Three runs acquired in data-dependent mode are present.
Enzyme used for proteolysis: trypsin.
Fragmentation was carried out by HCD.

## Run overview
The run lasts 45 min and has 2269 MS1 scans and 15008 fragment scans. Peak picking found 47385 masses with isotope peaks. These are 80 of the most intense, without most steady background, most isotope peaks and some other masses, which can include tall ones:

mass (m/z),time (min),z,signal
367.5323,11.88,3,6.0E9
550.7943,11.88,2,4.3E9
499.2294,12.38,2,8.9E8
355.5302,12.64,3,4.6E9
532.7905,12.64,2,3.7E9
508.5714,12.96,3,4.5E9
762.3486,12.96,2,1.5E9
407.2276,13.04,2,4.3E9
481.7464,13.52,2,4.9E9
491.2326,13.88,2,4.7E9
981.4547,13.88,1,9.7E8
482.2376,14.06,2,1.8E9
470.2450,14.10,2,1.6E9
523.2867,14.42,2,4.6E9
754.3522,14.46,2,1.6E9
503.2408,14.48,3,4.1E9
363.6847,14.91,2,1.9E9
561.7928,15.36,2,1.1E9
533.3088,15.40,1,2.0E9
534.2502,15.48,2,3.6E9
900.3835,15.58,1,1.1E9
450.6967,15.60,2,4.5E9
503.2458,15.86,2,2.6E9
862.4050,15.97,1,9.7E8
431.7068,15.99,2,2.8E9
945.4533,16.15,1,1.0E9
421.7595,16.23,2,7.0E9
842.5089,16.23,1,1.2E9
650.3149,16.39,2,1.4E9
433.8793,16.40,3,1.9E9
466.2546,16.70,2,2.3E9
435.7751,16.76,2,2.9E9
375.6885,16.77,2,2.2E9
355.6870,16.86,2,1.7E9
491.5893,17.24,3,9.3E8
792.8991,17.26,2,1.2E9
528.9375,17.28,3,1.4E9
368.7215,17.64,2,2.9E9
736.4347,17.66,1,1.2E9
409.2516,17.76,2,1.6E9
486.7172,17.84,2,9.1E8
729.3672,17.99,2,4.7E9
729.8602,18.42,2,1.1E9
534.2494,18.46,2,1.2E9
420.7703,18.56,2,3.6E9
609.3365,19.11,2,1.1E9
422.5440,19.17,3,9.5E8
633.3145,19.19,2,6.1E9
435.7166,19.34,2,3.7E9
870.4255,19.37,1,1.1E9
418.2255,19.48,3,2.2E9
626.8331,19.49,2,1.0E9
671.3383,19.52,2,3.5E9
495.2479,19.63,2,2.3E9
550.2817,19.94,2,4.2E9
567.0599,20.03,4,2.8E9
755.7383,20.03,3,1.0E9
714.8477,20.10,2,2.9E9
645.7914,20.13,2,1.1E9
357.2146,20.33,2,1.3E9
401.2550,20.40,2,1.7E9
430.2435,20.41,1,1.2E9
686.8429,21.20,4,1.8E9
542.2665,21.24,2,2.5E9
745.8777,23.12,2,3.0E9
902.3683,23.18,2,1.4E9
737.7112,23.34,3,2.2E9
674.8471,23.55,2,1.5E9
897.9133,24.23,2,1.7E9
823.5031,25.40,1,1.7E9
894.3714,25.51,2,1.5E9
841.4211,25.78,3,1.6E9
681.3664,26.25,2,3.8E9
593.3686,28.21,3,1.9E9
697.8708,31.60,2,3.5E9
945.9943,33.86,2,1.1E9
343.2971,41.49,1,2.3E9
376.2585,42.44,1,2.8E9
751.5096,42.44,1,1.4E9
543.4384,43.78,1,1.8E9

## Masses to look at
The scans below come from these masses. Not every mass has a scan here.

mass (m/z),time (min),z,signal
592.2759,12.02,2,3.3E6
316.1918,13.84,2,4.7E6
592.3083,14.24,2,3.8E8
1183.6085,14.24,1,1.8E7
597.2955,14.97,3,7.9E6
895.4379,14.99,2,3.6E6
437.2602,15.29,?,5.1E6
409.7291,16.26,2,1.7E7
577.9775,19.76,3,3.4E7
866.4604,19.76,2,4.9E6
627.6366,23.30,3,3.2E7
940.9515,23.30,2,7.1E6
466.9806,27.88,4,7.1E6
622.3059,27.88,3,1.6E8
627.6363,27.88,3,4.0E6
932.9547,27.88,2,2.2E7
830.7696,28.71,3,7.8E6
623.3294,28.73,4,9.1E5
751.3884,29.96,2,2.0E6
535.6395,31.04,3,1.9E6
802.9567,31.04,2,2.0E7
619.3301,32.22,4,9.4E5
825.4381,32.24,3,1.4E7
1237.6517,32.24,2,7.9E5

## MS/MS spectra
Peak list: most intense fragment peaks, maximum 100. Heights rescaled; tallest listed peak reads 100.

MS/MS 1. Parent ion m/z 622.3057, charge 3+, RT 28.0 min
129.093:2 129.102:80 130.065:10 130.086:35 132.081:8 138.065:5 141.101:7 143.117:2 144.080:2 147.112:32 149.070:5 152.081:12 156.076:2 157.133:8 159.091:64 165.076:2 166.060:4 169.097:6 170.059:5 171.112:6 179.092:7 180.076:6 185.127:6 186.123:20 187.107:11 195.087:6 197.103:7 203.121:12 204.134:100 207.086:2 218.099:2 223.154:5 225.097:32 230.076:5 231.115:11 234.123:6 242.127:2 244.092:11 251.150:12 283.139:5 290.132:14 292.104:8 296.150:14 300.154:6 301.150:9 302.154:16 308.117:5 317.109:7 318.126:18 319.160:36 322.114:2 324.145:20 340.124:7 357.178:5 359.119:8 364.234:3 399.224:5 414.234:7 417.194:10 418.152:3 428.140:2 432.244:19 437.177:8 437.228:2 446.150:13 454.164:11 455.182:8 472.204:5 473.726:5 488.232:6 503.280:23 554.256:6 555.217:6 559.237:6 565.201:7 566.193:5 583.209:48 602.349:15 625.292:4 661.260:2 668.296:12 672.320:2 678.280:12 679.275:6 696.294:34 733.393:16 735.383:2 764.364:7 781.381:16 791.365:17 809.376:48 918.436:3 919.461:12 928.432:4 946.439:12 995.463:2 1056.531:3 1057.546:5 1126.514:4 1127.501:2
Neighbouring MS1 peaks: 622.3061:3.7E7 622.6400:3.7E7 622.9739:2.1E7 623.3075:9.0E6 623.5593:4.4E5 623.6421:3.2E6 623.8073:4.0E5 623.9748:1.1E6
Fragment ions:
147.112	y1
204.134	y2
319.160	y3
432.244	y4
503.280	y5
602.349	y6
733.393	y7
919.461	y8
1056.531	y9
225.097	b2
340.124	b3
454.164	b4
583.209	b5
696.294	b6
809.376	b7
946.439	b8
473.726	b8++
129.102	y1-H2O
130.086	y1-NH3
186.123	y2-H2O
187.107	y2-NH3
301.150	y3-H2O
414.234	y4-H2O
207.086	b2-H2O
322.114	b3-H2O
565.201	b5-H2O
678.280	b6-H2O
791.365	b7-H2O
928.432	b8-H2O
197.103	a2
555.217	a5
668.296	a6
781.381	a7
918.436	a8
143.117	int(VA-CO)
157.133	int(AL-CO)
171.112	int(VA)
185.127	int(AL)
203.121	int(MV-CO)
223.154	int(LH-CO)
230.076	int(DN)
231.115	int(MV)
244.092	int(NE)
251.150	int(LH)
290.132	int(WM-CO)
296.150	int(HW-CO)
300.154	int(ALD)
302.154	int(MVA)
317.109	int(SDN)
318.126	int(WM)
324.145	int(HW)
357.178	int(NEL)
359.119	int(DNE)
364.234	int(LLH)
399.224	int(VALD)
417.194	int(WMV)
437.228	int(LHW)
446.150	int(SDNE)
455.182	int(HWM)
472.204	int(DNEL)
488.232	int(WMVA)
554.256	int(HWMV)
159.091	imm W
Suggested sequence: HSDNELLHWMVALDGK
Estimated probability: 99%

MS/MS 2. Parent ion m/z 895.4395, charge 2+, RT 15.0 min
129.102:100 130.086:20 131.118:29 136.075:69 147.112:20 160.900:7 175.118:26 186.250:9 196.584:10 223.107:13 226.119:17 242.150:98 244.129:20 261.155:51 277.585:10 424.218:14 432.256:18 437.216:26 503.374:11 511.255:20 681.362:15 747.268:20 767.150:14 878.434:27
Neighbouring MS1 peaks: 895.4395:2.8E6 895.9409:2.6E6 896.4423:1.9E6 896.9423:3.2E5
Fragment ions:
147.112	y1
261.155	y2
424.218	y3
511.255	y4
681.362	y6
242.150	b2
129.102	y1-H2O
130.086	y1-NH3
244.129	y2-NH3
136.075	imm Y
Suggested sequence: LQATTGHAEEAVASYNK
Estimated probability: 90%

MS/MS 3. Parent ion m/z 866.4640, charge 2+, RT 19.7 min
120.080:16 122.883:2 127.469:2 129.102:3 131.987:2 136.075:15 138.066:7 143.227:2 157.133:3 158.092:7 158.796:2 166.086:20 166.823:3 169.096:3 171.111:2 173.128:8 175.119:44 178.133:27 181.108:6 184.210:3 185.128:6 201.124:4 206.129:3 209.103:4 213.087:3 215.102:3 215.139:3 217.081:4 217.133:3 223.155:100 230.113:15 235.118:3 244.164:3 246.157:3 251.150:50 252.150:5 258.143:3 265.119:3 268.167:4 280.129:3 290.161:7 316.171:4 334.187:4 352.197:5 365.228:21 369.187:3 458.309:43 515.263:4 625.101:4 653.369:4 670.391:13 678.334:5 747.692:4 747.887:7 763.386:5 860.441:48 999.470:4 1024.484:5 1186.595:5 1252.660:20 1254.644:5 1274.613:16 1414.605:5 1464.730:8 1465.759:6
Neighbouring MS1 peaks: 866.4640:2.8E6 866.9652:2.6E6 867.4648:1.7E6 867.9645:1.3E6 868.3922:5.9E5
Fragment ions:
175.119	y1
246.157	y2
458.309	y4
670.391	y6
251.150	b2
352.197	b3
515.263	b4
678.334	b5
1274.613	b10
158.092	y1-NH3
653.369	y6-NH3
1464.730	y12-NH3
334.187	b3-H2O
223.155	a2
157.133	int(LA-CO)
185.128	int(LA)
213.087	int(PD)
215.102	int(DV)
215.139	int(IT)
265.119	int(TY)
369.187	int(DRP)
136.075	imm Y
Suggested sequence: HITYYLDRPDVLAR
Estimated probability: 99%

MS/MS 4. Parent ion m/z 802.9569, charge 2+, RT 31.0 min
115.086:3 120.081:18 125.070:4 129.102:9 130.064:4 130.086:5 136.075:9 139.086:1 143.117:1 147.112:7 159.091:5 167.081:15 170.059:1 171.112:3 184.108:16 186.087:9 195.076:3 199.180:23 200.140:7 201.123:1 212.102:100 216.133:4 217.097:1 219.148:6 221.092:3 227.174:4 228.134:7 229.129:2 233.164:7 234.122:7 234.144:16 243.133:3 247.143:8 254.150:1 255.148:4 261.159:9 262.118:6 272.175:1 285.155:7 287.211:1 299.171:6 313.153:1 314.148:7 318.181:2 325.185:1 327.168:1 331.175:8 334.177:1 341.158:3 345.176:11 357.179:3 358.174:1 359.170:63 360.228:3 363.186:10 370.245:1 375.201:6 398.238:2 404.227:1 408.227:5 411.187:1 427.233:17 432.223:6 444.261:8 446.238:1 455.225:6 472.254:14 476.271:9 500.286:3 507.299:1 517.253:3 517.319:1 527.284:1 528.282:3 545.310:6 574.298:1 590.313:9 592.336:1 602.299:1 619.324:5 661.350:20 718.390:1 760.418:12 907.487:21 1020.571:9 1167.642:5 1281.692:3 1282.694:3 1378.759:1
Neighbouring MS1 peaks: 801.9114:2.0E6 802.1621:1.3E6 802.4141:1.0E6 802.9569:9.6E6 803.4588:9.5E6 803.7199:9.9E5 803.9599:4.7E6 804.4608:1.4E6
Fragment ions:
147.112	y1
234.144	y2
363.186	y3
476.271	y4
590.313	y5
661.350	y6
760.418	y7
907.487	y8
1020.571	y9
1167.642	y10
1281.692	y11
227.174	b2
129.102	y1-H2O
130.086	y1-NH3
216.133	y2-H2O
345.176	y3-H2O
199.180	a2
285.155	int(VAN)
299.171	int(ANI)
318.181	int(FVA)
325.185	int(LPN)
357.179	int(NIE)
359.170	int(PNF)
360.228	int(IFV)
375.201	int(NFI)
398.238	int(VANI)
408.227	int(FIF)
432.223	int(FVAN)
472.254	int(LPNF)
507.299	int(FIFV)
619.324	int(PNFIF)
718.390	int(PNFIFV)
120.081	imm F
1282.694	y11 13C
Suggested sequence: LLPNFIFVANIESK
Estimated probability: 99%

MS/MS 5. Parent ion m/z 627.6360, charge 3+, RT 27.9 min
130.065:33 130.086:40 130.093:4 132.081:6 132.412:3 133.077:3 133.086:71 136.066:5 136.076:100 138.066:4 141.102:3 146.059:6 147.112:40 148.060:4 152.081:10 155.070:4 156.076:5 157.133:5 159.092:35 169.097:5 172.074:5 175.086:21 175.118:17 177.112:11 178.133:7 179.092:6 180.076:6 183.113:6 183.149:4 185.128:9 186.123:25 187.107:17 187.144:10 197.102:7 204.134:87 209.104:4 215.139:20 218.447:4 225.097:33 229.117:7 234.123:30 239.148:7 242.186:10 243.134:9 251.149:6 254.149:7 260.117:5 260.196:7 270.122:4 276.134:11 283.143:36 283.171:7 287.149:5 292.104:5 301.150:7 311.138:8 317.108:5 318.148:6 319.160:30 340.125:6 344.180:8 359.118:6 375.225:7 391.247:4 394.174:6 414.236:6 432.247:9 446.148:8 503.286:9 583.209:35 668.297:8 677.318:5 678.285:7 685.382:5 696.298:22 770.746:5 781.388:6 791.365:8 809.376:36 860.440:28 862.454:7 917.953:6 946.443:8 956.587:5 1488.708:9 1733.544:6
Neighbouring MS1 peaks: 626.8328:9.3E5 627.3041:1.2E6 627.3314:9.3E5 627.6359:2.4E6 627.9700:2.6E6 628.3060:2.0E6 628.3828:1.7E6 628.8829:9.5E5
Against scan 1, this peptide measures about 15.99 Da heavier. Recurring here: that scan's b6, b7, b8, y1, y2, y3, y4 and y5.
Fragment ions:
147.112	y1
204.134	y2
319.160	y3
432.247	y4
503.286	y5
225.097	b2
340.125	b3
583.209	b5
292.104	b5++
696.298	b6
809.376	b7
946.443	b8
130.086	y1-NH3
186.123	y2-H2O
187.107	y2-NH3
301.150	y3-H2O
414.236	y4-H2O
685.382	y7-CH4SO
678.285	b6-H2O
791.365	b7-H2O
197.102	a2
668.297	a6
781.388	a7
317.108	int(SDN)
318.148	int(M(+15.99)VA)
359.118	int(DNE)
446.148	int(SDNE)
159.092	imm W
Suggested sequence: HSDNELLHWM(+15.99)VALDGK
Estimated probability: 95%

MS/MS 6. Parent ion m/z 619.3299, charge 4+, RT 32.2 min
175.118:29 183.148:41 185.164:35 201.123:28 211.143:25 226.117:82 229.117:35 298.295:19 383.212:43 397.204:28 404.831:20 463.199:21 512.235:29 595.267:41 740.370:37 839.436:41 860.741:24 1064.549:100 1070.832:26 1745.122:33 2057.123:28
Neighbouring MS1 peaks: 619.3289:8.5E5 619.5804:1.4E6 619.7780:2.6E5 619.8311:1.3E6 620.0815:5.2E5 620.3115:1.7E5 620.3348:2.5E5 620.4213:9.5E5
Fragment ions:
175.118	y1
383.212	y3
740.370	y6
839.436	y7
1064.549	y9
185.164	a2
512.235	int(PLADD)
Suggested sequence: IVPLADDTILDLMPQVEIDAHR
Estimated probability: 60%

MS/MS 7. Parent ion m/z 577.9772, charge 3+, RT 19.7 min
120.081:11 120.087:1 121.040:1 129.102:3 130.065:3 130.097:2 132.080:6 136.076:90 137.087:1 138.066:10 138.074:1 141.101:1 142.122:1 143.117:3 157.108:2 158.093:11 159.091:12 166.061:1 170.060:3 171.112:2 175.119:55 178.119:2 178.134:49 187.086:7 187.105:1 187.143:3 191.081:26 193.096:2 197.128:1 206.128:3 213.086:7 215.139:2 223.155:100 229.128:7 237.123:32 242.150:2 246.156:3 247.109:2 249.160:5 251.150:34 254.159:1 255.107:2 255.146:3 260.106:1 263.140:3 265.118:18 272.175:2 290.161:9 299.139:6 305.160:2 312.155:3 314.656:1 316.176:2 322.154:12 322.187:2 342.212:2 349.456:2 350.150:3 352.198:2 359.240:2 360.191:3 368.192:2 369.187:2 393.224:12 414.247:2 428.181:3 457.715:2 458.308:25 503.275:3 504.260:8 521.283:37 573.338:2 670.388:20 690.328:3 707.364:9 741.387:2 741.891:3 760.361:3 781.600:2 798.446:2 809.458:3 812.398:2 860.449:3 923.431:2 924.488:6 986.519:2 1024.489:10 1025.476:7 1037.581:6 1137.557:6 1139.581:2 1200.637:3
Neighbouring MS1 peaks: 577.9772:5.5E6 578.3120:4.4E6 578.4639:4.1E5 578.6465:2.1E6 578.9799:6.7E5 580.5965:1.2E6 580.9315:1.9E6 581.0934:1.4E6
The same neutral mass as scan 3, at another charge and at about the same time. Recurring here: that scan's b2, b3, y1, y2, y4 and y6.
Fragment ions:
175.119	y1
246.156	y2
359.240	y3
458.308	y4
573.338	y5
670.388	y6
741.387	y12++
251.150	b2
352.198	b3
157.108	y1-H2O
158.093	y1-NH3
229.128	y2-NH3
342.212	y3-NH3
809.458	y7-NH3
924.488	y8-NH3
1037.581	y9-NH3
1200.637	y10-NH3
223.155	a2
187.143	int(IT-CO)
197.128	int(IT-H2O)
213.086	int(PD)
215.139	int(IT)
237.123	int(TY-CO)
247.109	int(TY-H2O)
254.159	int(RP)
265.118	int(TY)
312.155	int(PDV)
369.187	int(DRP)
428.181	int(TYY)
136.076	imm Y
741.891	y12++ 13C
Suggested sequence: HITYYLDRPDVLAR
Estimated probability: 99%

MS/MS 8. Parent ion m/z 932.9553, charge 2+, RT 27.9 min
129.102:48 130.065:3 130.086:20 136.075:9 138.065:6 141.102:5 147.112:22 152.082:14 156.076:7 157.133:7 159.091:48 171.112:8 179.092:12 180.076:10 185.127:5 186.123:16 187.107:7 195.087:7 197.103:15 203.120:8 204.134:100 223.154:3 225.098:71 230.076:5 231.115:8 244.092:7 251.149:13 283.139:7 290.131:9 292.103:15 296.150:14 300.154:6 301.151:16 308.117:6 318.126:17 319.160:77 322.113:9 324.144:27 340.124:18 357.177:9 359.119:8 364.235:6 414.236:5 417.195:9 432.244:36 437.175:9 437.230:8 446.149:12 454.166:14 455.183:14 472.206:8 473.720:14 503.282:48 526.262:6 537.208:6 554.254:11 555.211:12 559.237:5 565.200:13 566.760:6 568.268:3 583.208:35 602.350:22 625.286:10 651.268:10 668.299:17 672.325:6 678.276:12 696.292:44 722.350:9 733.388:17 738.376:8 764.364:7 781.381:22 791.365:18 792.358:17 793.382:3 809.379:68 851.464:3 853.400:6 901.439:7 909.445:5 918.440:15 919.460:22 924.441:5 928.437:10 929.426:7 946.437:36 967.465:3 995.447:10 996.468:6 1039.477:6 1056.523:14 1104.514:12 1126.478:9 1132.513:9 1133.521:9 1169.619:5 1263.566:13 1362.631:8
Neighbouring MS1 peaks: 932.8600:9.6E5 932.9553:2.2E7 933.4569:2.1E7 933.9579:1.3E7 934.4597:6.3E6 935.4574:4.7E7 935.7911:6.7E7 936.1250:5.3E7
Same neutral mass as scan 1, at another charge and at about the same time. Shared peaks include that scan's y2, y3, y4, y5, y6, y7, y8 and y9.
Fragment ions:
147.112	y1
204.134	y2
319.160	y3
432.244	y4
503.282	y5
602.350	y6
733.388	y7
919.460	y8
1056.523	y9
1169.619	y10
225.098	b2
340.124	b3
454.166	b4
583.208	b5
696.292	b6
809.379	b7
946.437	b8
473.720	b8++
1132.513	b9
566.760	b9++
1362.631	b11
129.102	y1-H2O
130.086	y1-NH3
186.123	y2-H2O
187.107	y2-NH3
301.151	y3-H2O
414.236	y4-H2O
322.113	b3-H2O
565.200	b5-H2O
678.276	b6-H2O
791.365	b7-H2O
792.358	b7-NH3
197.103	a2
555.211	a5
668.299	a6
781.381	a7
918.440	a8
1104.514	a9
924.441	precursor-NH3++
157.133	int(AL-CO)
171.112	int(VA)
185.127	int(AL)
203.120	int(MV-CO)
223.154	int(LH-CO)
230.076	int(DN)
231.115	int(MV)
244.092	int(NE)
251.149	int(LH)
290.131	int(WM-CO)
296.150	int(HW-CO)
300.154	int(ALD)
318.126	int(WM)
324.144	int(HW)
357.177	int(NEL)
359.119	int(DNE)
364.235	int(LLH)
417.195	int(WMV)
437.230	int(LHW)
446.149	int(SDNE)
455.183	int(HWM)
472.206	int(DNEL)
554.254	int(HWMV)
568.268	int(LHWM)
159.091	imm W
1133.521	b9 13C
Suggested sequence: HSDNELLHWMVALDGK
Estimated probability: 99%

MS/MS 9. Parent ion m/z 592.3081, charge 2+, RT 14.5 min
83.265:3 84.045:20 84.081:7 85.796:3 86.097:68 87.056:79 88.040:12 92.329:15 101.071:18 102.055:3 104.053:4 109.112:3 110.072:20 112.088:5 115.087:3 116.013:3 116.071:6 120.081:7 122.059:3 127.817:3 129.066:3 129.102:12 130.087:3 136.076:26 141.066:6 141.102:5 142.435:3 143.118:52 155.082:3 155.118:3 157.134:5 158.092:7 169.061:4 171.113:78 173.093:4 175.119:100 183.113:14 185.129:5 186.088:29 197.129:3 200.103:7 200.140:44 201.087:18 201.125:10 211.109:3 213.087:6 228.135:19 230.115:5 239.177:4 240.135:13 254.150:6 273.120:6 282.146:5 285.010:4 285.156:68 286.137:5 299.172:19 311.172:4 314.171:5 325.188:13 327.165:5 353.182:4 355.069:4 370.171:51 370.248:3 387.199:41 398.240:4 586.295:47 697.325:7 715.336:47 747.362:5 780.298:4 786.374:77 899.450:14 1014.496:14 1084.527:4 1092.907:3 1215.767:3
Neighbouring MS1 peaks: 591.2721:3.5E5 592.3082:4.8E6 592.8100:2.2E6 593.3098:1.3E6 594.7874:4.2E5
Fragment ions:
175.119	y1
387.199	y3
586.295	y5
715.336	y6
786.374	y7
899.450	y8
171.113	b2
285.156	b3
398.240	b4
158.092	y1-NH3
273.120	y2-NH3
370.171	y3-NH3
697.325	y6-H2O
143.118	a2
370.248	a4
157.134	int(LA-CO)
173.093	int(AE-CO)
185.129	int(LA)
186.088	int(AN)
200.103	int(AQ)
200.140	int(NL-CO)
201.087	int(AE)
213.087	int(PD)
228.135	int(NL)
299.172	int(ANL)
314.171	int(LAE)
84.045	imm E-H2O
86.097	imm L/I
87.056	imm N
88.040	imm D
101.071	imm Q
102.055	imm E
112.088	imm R-NH3
Suggested sequence: VANLAEAQPDR
Estimated probability: 99%

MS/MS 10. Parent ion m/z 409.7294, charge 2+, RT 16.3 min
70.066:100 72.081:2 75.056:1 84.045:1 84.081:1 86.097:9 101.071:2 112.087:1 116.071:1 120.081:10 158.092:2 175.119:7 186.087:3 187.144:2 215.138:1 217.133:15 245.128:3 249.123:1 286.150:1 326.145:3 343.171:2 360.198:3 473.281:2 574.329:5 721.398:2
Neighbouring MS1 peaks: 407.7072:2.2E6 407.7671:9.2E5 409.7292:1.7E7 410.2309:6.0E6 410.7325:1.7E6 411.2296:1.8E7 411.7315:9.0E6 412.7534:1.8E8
Fragment ions:
175.119	y1
360.198	y3
473.281	y4
574.329	y5
721.398	y6
245.128	b2
158.092	y1-NH3
286.150	y2-NH3
343.171	y3-NH3
217.133	a2
186.087	int(GQ)
187.144	int(TL-CO)
215.138	int(TL)
249.123	int(FT)
70.066	imm P
84.045	imm Q-NH3
86.097	imm L/I
101.071	imm Q
112.087	imm R-NH3
120.081	imm F
Suggested sequence: PFTLGQR
Estimated probability: 99%

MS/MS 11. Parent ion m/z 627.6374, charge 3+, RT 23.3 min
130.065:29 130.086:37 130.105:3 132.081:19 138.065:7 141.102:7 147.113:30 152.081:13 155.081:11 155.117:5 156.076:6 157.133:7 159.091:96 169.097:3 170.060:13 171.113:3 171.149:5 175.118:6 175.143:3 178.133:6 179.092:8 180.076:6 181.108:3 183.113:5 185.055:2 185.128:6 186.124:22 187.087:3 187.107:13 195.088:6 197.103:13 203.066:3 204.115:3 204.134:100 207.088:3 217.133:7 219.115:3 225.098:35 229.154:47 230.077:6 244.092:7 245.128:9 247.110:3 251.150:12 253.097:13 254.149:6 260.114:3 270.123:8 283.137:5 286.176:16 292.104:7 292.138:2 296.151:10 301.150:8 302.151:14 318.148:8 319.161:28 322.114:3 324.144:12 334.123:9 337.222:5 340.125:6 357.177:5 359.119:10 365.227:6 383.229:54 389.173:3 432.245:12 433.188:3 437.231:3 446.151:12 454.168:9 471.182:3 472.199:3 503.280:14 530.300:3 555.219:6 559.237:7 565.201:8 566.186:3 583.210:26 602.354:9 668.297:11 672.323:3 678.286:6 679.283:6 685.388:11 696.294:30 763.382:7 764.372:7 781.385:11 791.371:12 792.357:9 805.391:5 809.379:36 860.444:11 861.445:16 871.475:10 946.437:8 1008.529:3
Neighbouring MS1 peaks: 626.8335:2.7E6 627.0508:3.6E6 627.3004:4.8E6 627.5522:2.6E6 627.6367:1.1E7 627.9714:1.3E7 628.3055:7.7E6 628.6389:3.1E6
The same precursor as scan 5, but 5 min earlier. Shared peaks include scan 5's b6, b7, b8, y1, y2, y3, y4 and y5.
Fragment ions:
147.113	y1
204.134	y2
319.161	y3
432.245	y4
503.280	y5
602.354	y6
225.098	b2
340.125	b3
454.168	b4
583.210	b5
696.294	b6
809.379	b7
946.437	b8
130.086	y1-NH3
186.124	y2-H2O
187.107	y2-NH3
301.150	y3-H2O
685.388	y7-CH4SO
1008.529	y9-CH4SO
207.088	b2-H2O
322.114	b3-H2O
565.201	b5-H2O
566.186	b5-NH3
678.286	b6-H2O
791.371	b7-H2O
792.357	b7-NH3
197.103	a2
555.219	a5
668.297	a6
781.385	a7
157.133	int(AL-CO)
171.113	int(VA)
185.055	int(SD-H2O)
185.128	int(AL)
203.066	int(SD)
219.115	int(M(+15.99)V-CO)
230.077	int(DN)
244.092	int(NE)
247.110	int(M(+15.99)V)
251.150	int(LH)
296.151	int(HW-CO)
318.148	int(M(+15.99)VA)
324.144	int(HW)
334.123	int(WM(+15.99))
357.177	int(NEL)
359.119	int(DNE)
433.188	int(WM(+15.99)V)
437.231	int(LHW)
446.151	int(SDNE)
471.182	int(HWM(+15.99))
159.091	imm W
Suggested sequence: HSDNELLHWM(+15.99)VALDGK
Estimated probability: 95%

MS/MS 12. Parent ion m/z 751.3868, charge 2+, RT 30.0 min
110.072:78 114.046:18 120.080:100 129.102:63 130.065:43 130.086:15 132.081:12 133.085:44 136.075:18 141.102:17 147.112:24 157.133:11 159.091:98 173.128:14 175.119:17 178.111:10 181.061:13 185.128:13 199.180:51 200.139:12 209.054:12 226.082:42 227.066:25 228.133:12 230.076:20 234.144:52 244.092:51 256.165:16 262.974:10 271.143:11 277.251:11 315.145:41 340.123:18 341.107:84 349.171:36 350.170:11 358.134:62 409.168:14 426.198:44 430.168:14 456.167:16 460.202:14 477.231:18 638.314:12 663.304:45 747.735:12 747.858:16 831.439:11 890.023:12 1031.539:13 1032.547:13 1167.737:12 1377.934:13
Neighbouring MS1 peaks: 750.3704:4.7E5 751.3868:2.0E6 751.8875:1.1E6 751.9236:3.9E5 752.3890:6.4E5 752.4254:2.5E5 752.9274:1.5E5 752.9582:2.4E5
Fragment ions:
147.112	y1
234.144	y2
349.171	y3
477.231	y4
663.304	y5
1031.539	y9
244.092	b2
358.134	b3
129.102	y1-H2O
130.086	y1-NH3
460.202	y4-NH3
226.082	b2-H2O
227.066	b2-NH3
340.123	b3-H2O
341.107	b3-NH3
638.314	b6-NH3
157.133	int(LA-CO)
185.128	int(LA)
200.139	int(NL-CO)
228.133	int(NL)
230.076	int(DN)
256.165	int(LAA)
315.145	int(WQ)
430.168	int(WQD)
159.091	imm W
1032.547	y9 13C
Suggested sequence: QDNLLAAIWQDSK
Estimated probability: 99%

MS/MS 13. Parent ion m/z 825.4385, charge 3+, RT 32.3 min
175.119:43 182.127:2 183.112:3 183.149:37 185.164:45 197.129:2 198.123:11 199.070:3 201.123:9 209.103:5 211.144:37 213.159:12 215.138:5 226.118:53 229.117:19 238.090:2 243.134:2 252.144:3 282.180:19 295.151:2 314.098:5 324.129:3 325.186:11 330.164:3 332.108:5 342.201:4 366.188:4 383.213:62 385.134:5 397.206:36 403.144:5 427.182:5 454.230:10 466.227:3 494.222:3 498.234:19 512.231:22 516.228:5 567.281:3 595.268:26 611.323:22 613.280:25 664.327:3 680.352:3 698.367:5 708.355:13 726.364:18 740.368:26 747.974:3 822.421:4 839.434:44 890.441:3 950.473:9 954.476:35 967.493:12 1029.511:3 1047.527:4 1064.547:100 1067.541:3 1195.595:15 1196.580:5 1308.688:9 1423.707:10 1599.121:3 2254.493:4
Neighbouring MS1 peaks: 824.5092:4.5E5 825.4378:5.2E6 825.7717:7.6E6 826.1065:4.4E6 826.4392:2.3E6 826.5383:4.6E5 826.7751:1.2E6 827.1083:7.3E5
Fragment ions:
175.119	y1
383.213	y3
498.234	y4
611.323	y5
740.368	y6
839.434	y7
967.493	y8
1064.547	y9
1195.595	y10
1308.688	y11
1423.707	y12
213.159	b2
295.151	y2-NH3
366.188	y3-NH3
822.421	y7-NH3
950.473	y8-NH3
1047.527	y9-NH3
185.164	a2
183.149	int(PL-CO)
197.129	int(VP)
198.123	int(PQ-CO)
201.123	int(LD-CO)
209.103	int(AH)
211.144	int(PL)
215.138	int(TI)
226.118	int(PQ)
229.117	int(LD)
243.134	int(EI)
282.180	int(PLA)
314.098	int(DDT-H2O)
324.129	int(DAH)
325.186	int(PQV)
330.164	int(DTI)
332.108	int(DDT)
342.201	int(ILD)
397.206	int(PLAD)
403.144	int(ADDT)
454.230	int(PQVE)
512.231	int(PLADD)
613.280	int(PLADDT)
Suggested sequence: IVPLADDTILDLMPQVEIDAHR
Estimated probability: 99%

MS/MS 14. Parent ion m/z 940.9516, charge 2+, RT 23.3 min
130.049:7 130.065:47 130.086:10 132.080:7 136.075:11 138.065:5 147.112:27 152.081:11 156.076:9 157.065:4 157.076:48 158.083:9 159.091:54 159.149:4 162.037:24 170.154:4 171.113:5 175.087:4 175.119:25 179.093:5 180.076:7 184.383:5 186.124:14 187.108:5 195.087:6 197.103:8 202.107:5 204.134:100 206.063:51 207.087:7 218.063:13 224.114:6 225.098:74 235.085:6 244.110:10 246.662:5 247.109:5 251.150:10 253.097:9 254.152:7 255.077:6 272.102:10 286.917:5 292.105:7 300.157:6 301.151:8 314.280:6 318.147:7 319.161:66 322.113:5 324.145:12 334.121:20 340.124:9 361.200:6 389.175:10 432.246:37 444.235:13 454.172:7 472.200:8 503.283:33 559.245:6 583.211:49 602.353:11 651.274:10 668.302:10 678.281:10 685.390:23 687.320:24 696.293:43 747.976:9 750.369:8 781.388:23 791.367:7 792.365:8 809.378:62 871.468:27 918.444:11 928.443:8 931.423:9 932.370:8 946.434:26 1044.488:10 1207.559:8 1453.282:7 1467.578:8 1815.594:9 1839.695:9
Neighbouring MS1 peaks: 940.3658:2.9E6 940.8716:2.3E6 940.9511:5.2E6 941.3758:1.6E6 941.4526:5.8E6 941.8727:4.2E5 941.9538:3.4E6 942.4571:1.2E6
Same neutral mass as scan 11, at another charge and at about the same time. The peaks in common include that scan's b7, b8, y1, y2, y3, y4, y5 and y6.
Fragment ions:
147.112	y1
204.134	y2
319.161	y3
432.246	y4
503.283	y5
602.353	y6
225.098	b2
340.124	b3
454.172	b4
583.211	b5
696.293	b6
809.378	b7
946.434	b8
130.086	y1-NH3
186.124	y2-H2O
187.108	y2-NH3
301.151	y3-H2O
685.390	y7-CH4SO
871.468	y8-CH4SO
918.444	y8-NH3
207.087	b2-H2O
322.113	b3-H2O
678.281	b6-H2O
791.367	b7-H2O
197.103	a2
668.302	a6
781.388	a7
171.113	int(VA)
247.109	int(M(+15.99)V)
251.150	int(LH)
300.157	int(ALD)
318.147	int(M(+15.99)VA)
324.145	int(HW)
334.121	int(WM(+15.99))
472.200	int(DNEL)
159.091	imm W
Suggested sequence: HSDNELLHWM(+15.99)VALDGK
Estimated probability: 95%

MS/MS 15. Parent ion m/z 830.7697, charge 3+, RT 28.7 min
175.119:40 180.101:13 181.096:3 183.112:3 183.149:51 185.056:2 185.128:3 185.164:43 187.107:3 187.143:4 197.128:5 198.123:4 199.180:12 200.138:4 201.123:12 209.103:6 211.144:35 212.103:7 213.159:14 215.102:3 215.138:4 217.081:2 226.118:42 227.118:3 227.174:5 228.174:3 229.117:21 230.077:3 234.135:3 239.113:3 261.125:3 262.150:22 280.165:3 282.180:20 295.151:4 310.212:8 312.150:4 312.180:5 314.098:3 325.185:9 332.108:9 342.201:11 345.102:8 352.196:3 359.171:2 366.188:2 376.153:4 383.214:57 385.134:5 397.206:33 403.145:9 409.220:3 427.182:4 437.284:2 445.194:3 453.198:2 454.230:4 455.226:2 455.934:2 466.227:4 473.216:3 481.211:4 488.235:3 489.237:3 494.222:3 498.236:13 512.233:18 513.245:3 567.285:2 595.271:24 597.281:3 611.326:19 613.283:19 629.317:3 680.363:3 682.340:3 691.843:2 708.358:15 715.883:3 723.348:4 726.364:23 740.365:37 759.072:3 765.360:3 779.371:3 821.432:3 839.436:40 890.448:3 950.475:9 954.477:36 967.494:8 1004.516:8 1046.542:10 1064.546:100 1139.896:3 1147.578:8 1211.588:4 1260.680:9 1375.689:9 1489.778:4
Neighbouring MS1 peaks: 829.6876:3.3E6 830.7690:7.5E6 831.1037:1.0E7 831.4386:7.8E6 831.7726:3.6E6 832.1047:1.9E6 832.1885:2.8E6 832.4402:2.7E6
Relative to scan 13, this peptide measures about 15.99 Da heavier. The peaks in common include scan 13's y1, y3, y4, y5, y6, y7, y8 and y9. Shifted by that mass: that scan's y10 to 1211.588.
Fragment ions:
175.119	y1
312.180	y2
383.214	y3
498.236	y4
611.326	y5
740.365	y6
839.436	y7
967.494	y8
1064.546	y9
1211.588	y10
213.159	b2
310.212	b3
295.151	y2-NH3
366.188	y3-NH3
481.211	y4-NH3
723.348	y6-NH3
821.432	y7-H2O
950.475	y8-NH3
1046.542	y9-H2O
1147.578	y10-CH4SO
1375.689	y12-CH4SO
185.164	a2
282.180	int(PLA)
314.098	int(DDT-H2O)
325.185	int(PQV)
332.108	int(DDT)
342.201	int(ILD)
376.153	int(DLM(+15.99))
397.206	int(PLAD)
403.145	int(ADDT)
445.194	int(DDTI)
454.230	int(PQVE)
489.237	int(LDLM(+15.99))
512.233	int(PLADD)
613.283	int(PLADDT)
682.340	int(PQVEID)
Suggested sequence: IVPLADDTILDLM(+15.99)PQVEIDAHR
Estimated probability: 99%

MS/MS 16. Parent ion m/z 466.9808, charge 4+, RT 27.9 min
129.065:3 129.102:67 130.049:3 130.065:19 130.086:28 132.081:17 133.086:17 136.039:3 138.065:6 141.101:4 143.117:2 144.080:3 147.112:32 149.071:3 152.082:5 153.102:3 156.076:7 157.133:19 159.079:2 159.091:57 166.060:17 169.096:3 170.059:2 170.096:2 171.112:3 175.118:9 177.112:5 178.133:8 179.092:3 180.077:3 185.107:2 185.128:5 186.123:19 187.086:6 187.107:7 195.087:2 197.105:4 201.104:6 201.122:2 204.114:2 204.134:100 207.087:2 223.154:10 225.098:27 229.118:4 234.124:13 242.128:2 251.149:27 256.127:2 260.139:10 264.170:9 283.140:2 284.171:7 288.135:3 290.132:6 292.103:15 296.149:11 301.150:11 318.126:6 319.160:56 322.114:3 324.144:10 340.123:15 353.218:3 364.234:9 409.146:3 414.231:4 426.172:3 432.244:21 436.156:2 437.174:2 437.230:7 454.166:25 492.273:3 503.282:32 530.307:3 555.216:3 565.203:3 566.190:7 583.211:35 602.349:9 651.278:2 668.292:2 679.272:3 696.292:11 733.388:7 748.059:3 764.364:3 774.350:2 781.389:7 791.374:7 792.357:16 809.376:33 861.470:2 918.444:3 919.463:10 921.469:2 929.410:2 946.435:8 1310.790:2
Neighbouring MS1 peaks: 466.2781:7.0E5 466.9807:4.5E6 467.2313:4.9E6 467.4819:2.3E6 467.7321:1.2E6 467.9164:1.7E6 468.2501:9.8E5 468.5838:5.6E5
The same neutral mass as scan 1, at another charge and at about the same time. The peaks in common include scan 1's y1, y2, y3, y4, y5, y6, y7 and y8.
Fragment ions:
147.112	y1
204.134	y2
319.160	y3
432.244	y4
503.282	y5
602.349	y6
733.388	y7
919.463	y8
225.098	b2
340.123	b3
454.166	b4
583.211	b5
696.292	b6
809.376	b7
946.435	b8
129.102	y1-H2O
130.086	y1-NH3
186.123	y2-H2O
187.107	y2-NH3
301.150	y3-H2O
414.231	y4-H2O
207.087	b2-H2O
322.114	b3-H2O
436.156	b4-H2O
565.203	b5-H2O
679.272	b6-NH3
792.357	b7-NH3
929.410	b8-NH3
197.105	a2
426.172	a4
555.216	a5
918.444	a8
143.117	int(VA-CO)
157.133	int(AL-CO)
171.112	int(VA)
185.128	int(AL)
201.122	int(LD-CO)
223.154	int(LH-CO)
229.118	int(LD)
251.149	int(LH)
290.132	int(WM-CO)
296.149	int(HW-CO)
318.126	int(WM)
324.144	int(HW)
364.234	int(LLH)
437.230	int(LHW)
159.091	imm W
Suggested sequence: HSDNELLHWMVALDGK
Estimated probability: 99%

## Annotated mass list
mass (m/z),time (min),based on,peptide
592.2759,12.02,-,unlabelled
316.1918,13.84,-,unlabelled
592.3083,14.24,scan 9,VANLAEAQPDR
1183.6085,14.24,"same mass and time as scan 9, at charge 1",VANLAEAQPDR
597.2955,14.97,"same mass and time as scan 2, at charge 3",LQATTGHAEEAVASYNK
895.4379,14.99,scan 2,LQATTGHAEEAVASYNK
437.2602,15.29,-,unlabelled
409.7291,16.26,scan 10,PFTLGQR
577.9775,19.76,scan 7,HITYYLDRPDVLAR
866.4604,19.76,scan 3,HITYYLDRPDVLAR
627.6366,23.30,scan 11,HSDNELLHWM(+15.99)VALDGK
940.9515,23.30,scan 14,HSDNELLHWM(+15.99)VALDGK
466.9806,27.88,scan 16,HSDNELLHWMVALDGK
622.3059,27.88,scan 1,HSDNELLHWMVALDGK
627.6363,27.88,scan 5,HSDNELLHWM(+15.99)VALDGK
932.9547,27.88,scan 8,HSDNELLHWMVALDGK
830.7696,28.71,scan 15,IVPLADDTILDLM(+15.99)PQVEIDAHR
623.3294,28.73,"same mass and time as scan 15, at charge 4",IVPLADDTILDLM(+15.99)PQVEIDAHR
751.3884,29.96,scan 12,QDNLLAAIWQDSK
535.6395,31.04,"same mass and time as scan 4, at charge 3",LLPNFIFVANIESK
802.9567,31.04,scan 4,LLPNFIFVANIESK
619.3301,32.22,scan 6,IVPLADDTILDLMPQVEIDAHR (uncertain)
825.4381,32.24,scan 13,IVPLADDTILDLMPQVEIDAHR
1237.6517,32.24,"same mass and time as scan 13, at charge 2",IVPLADDTILDLMPQVEIDAHR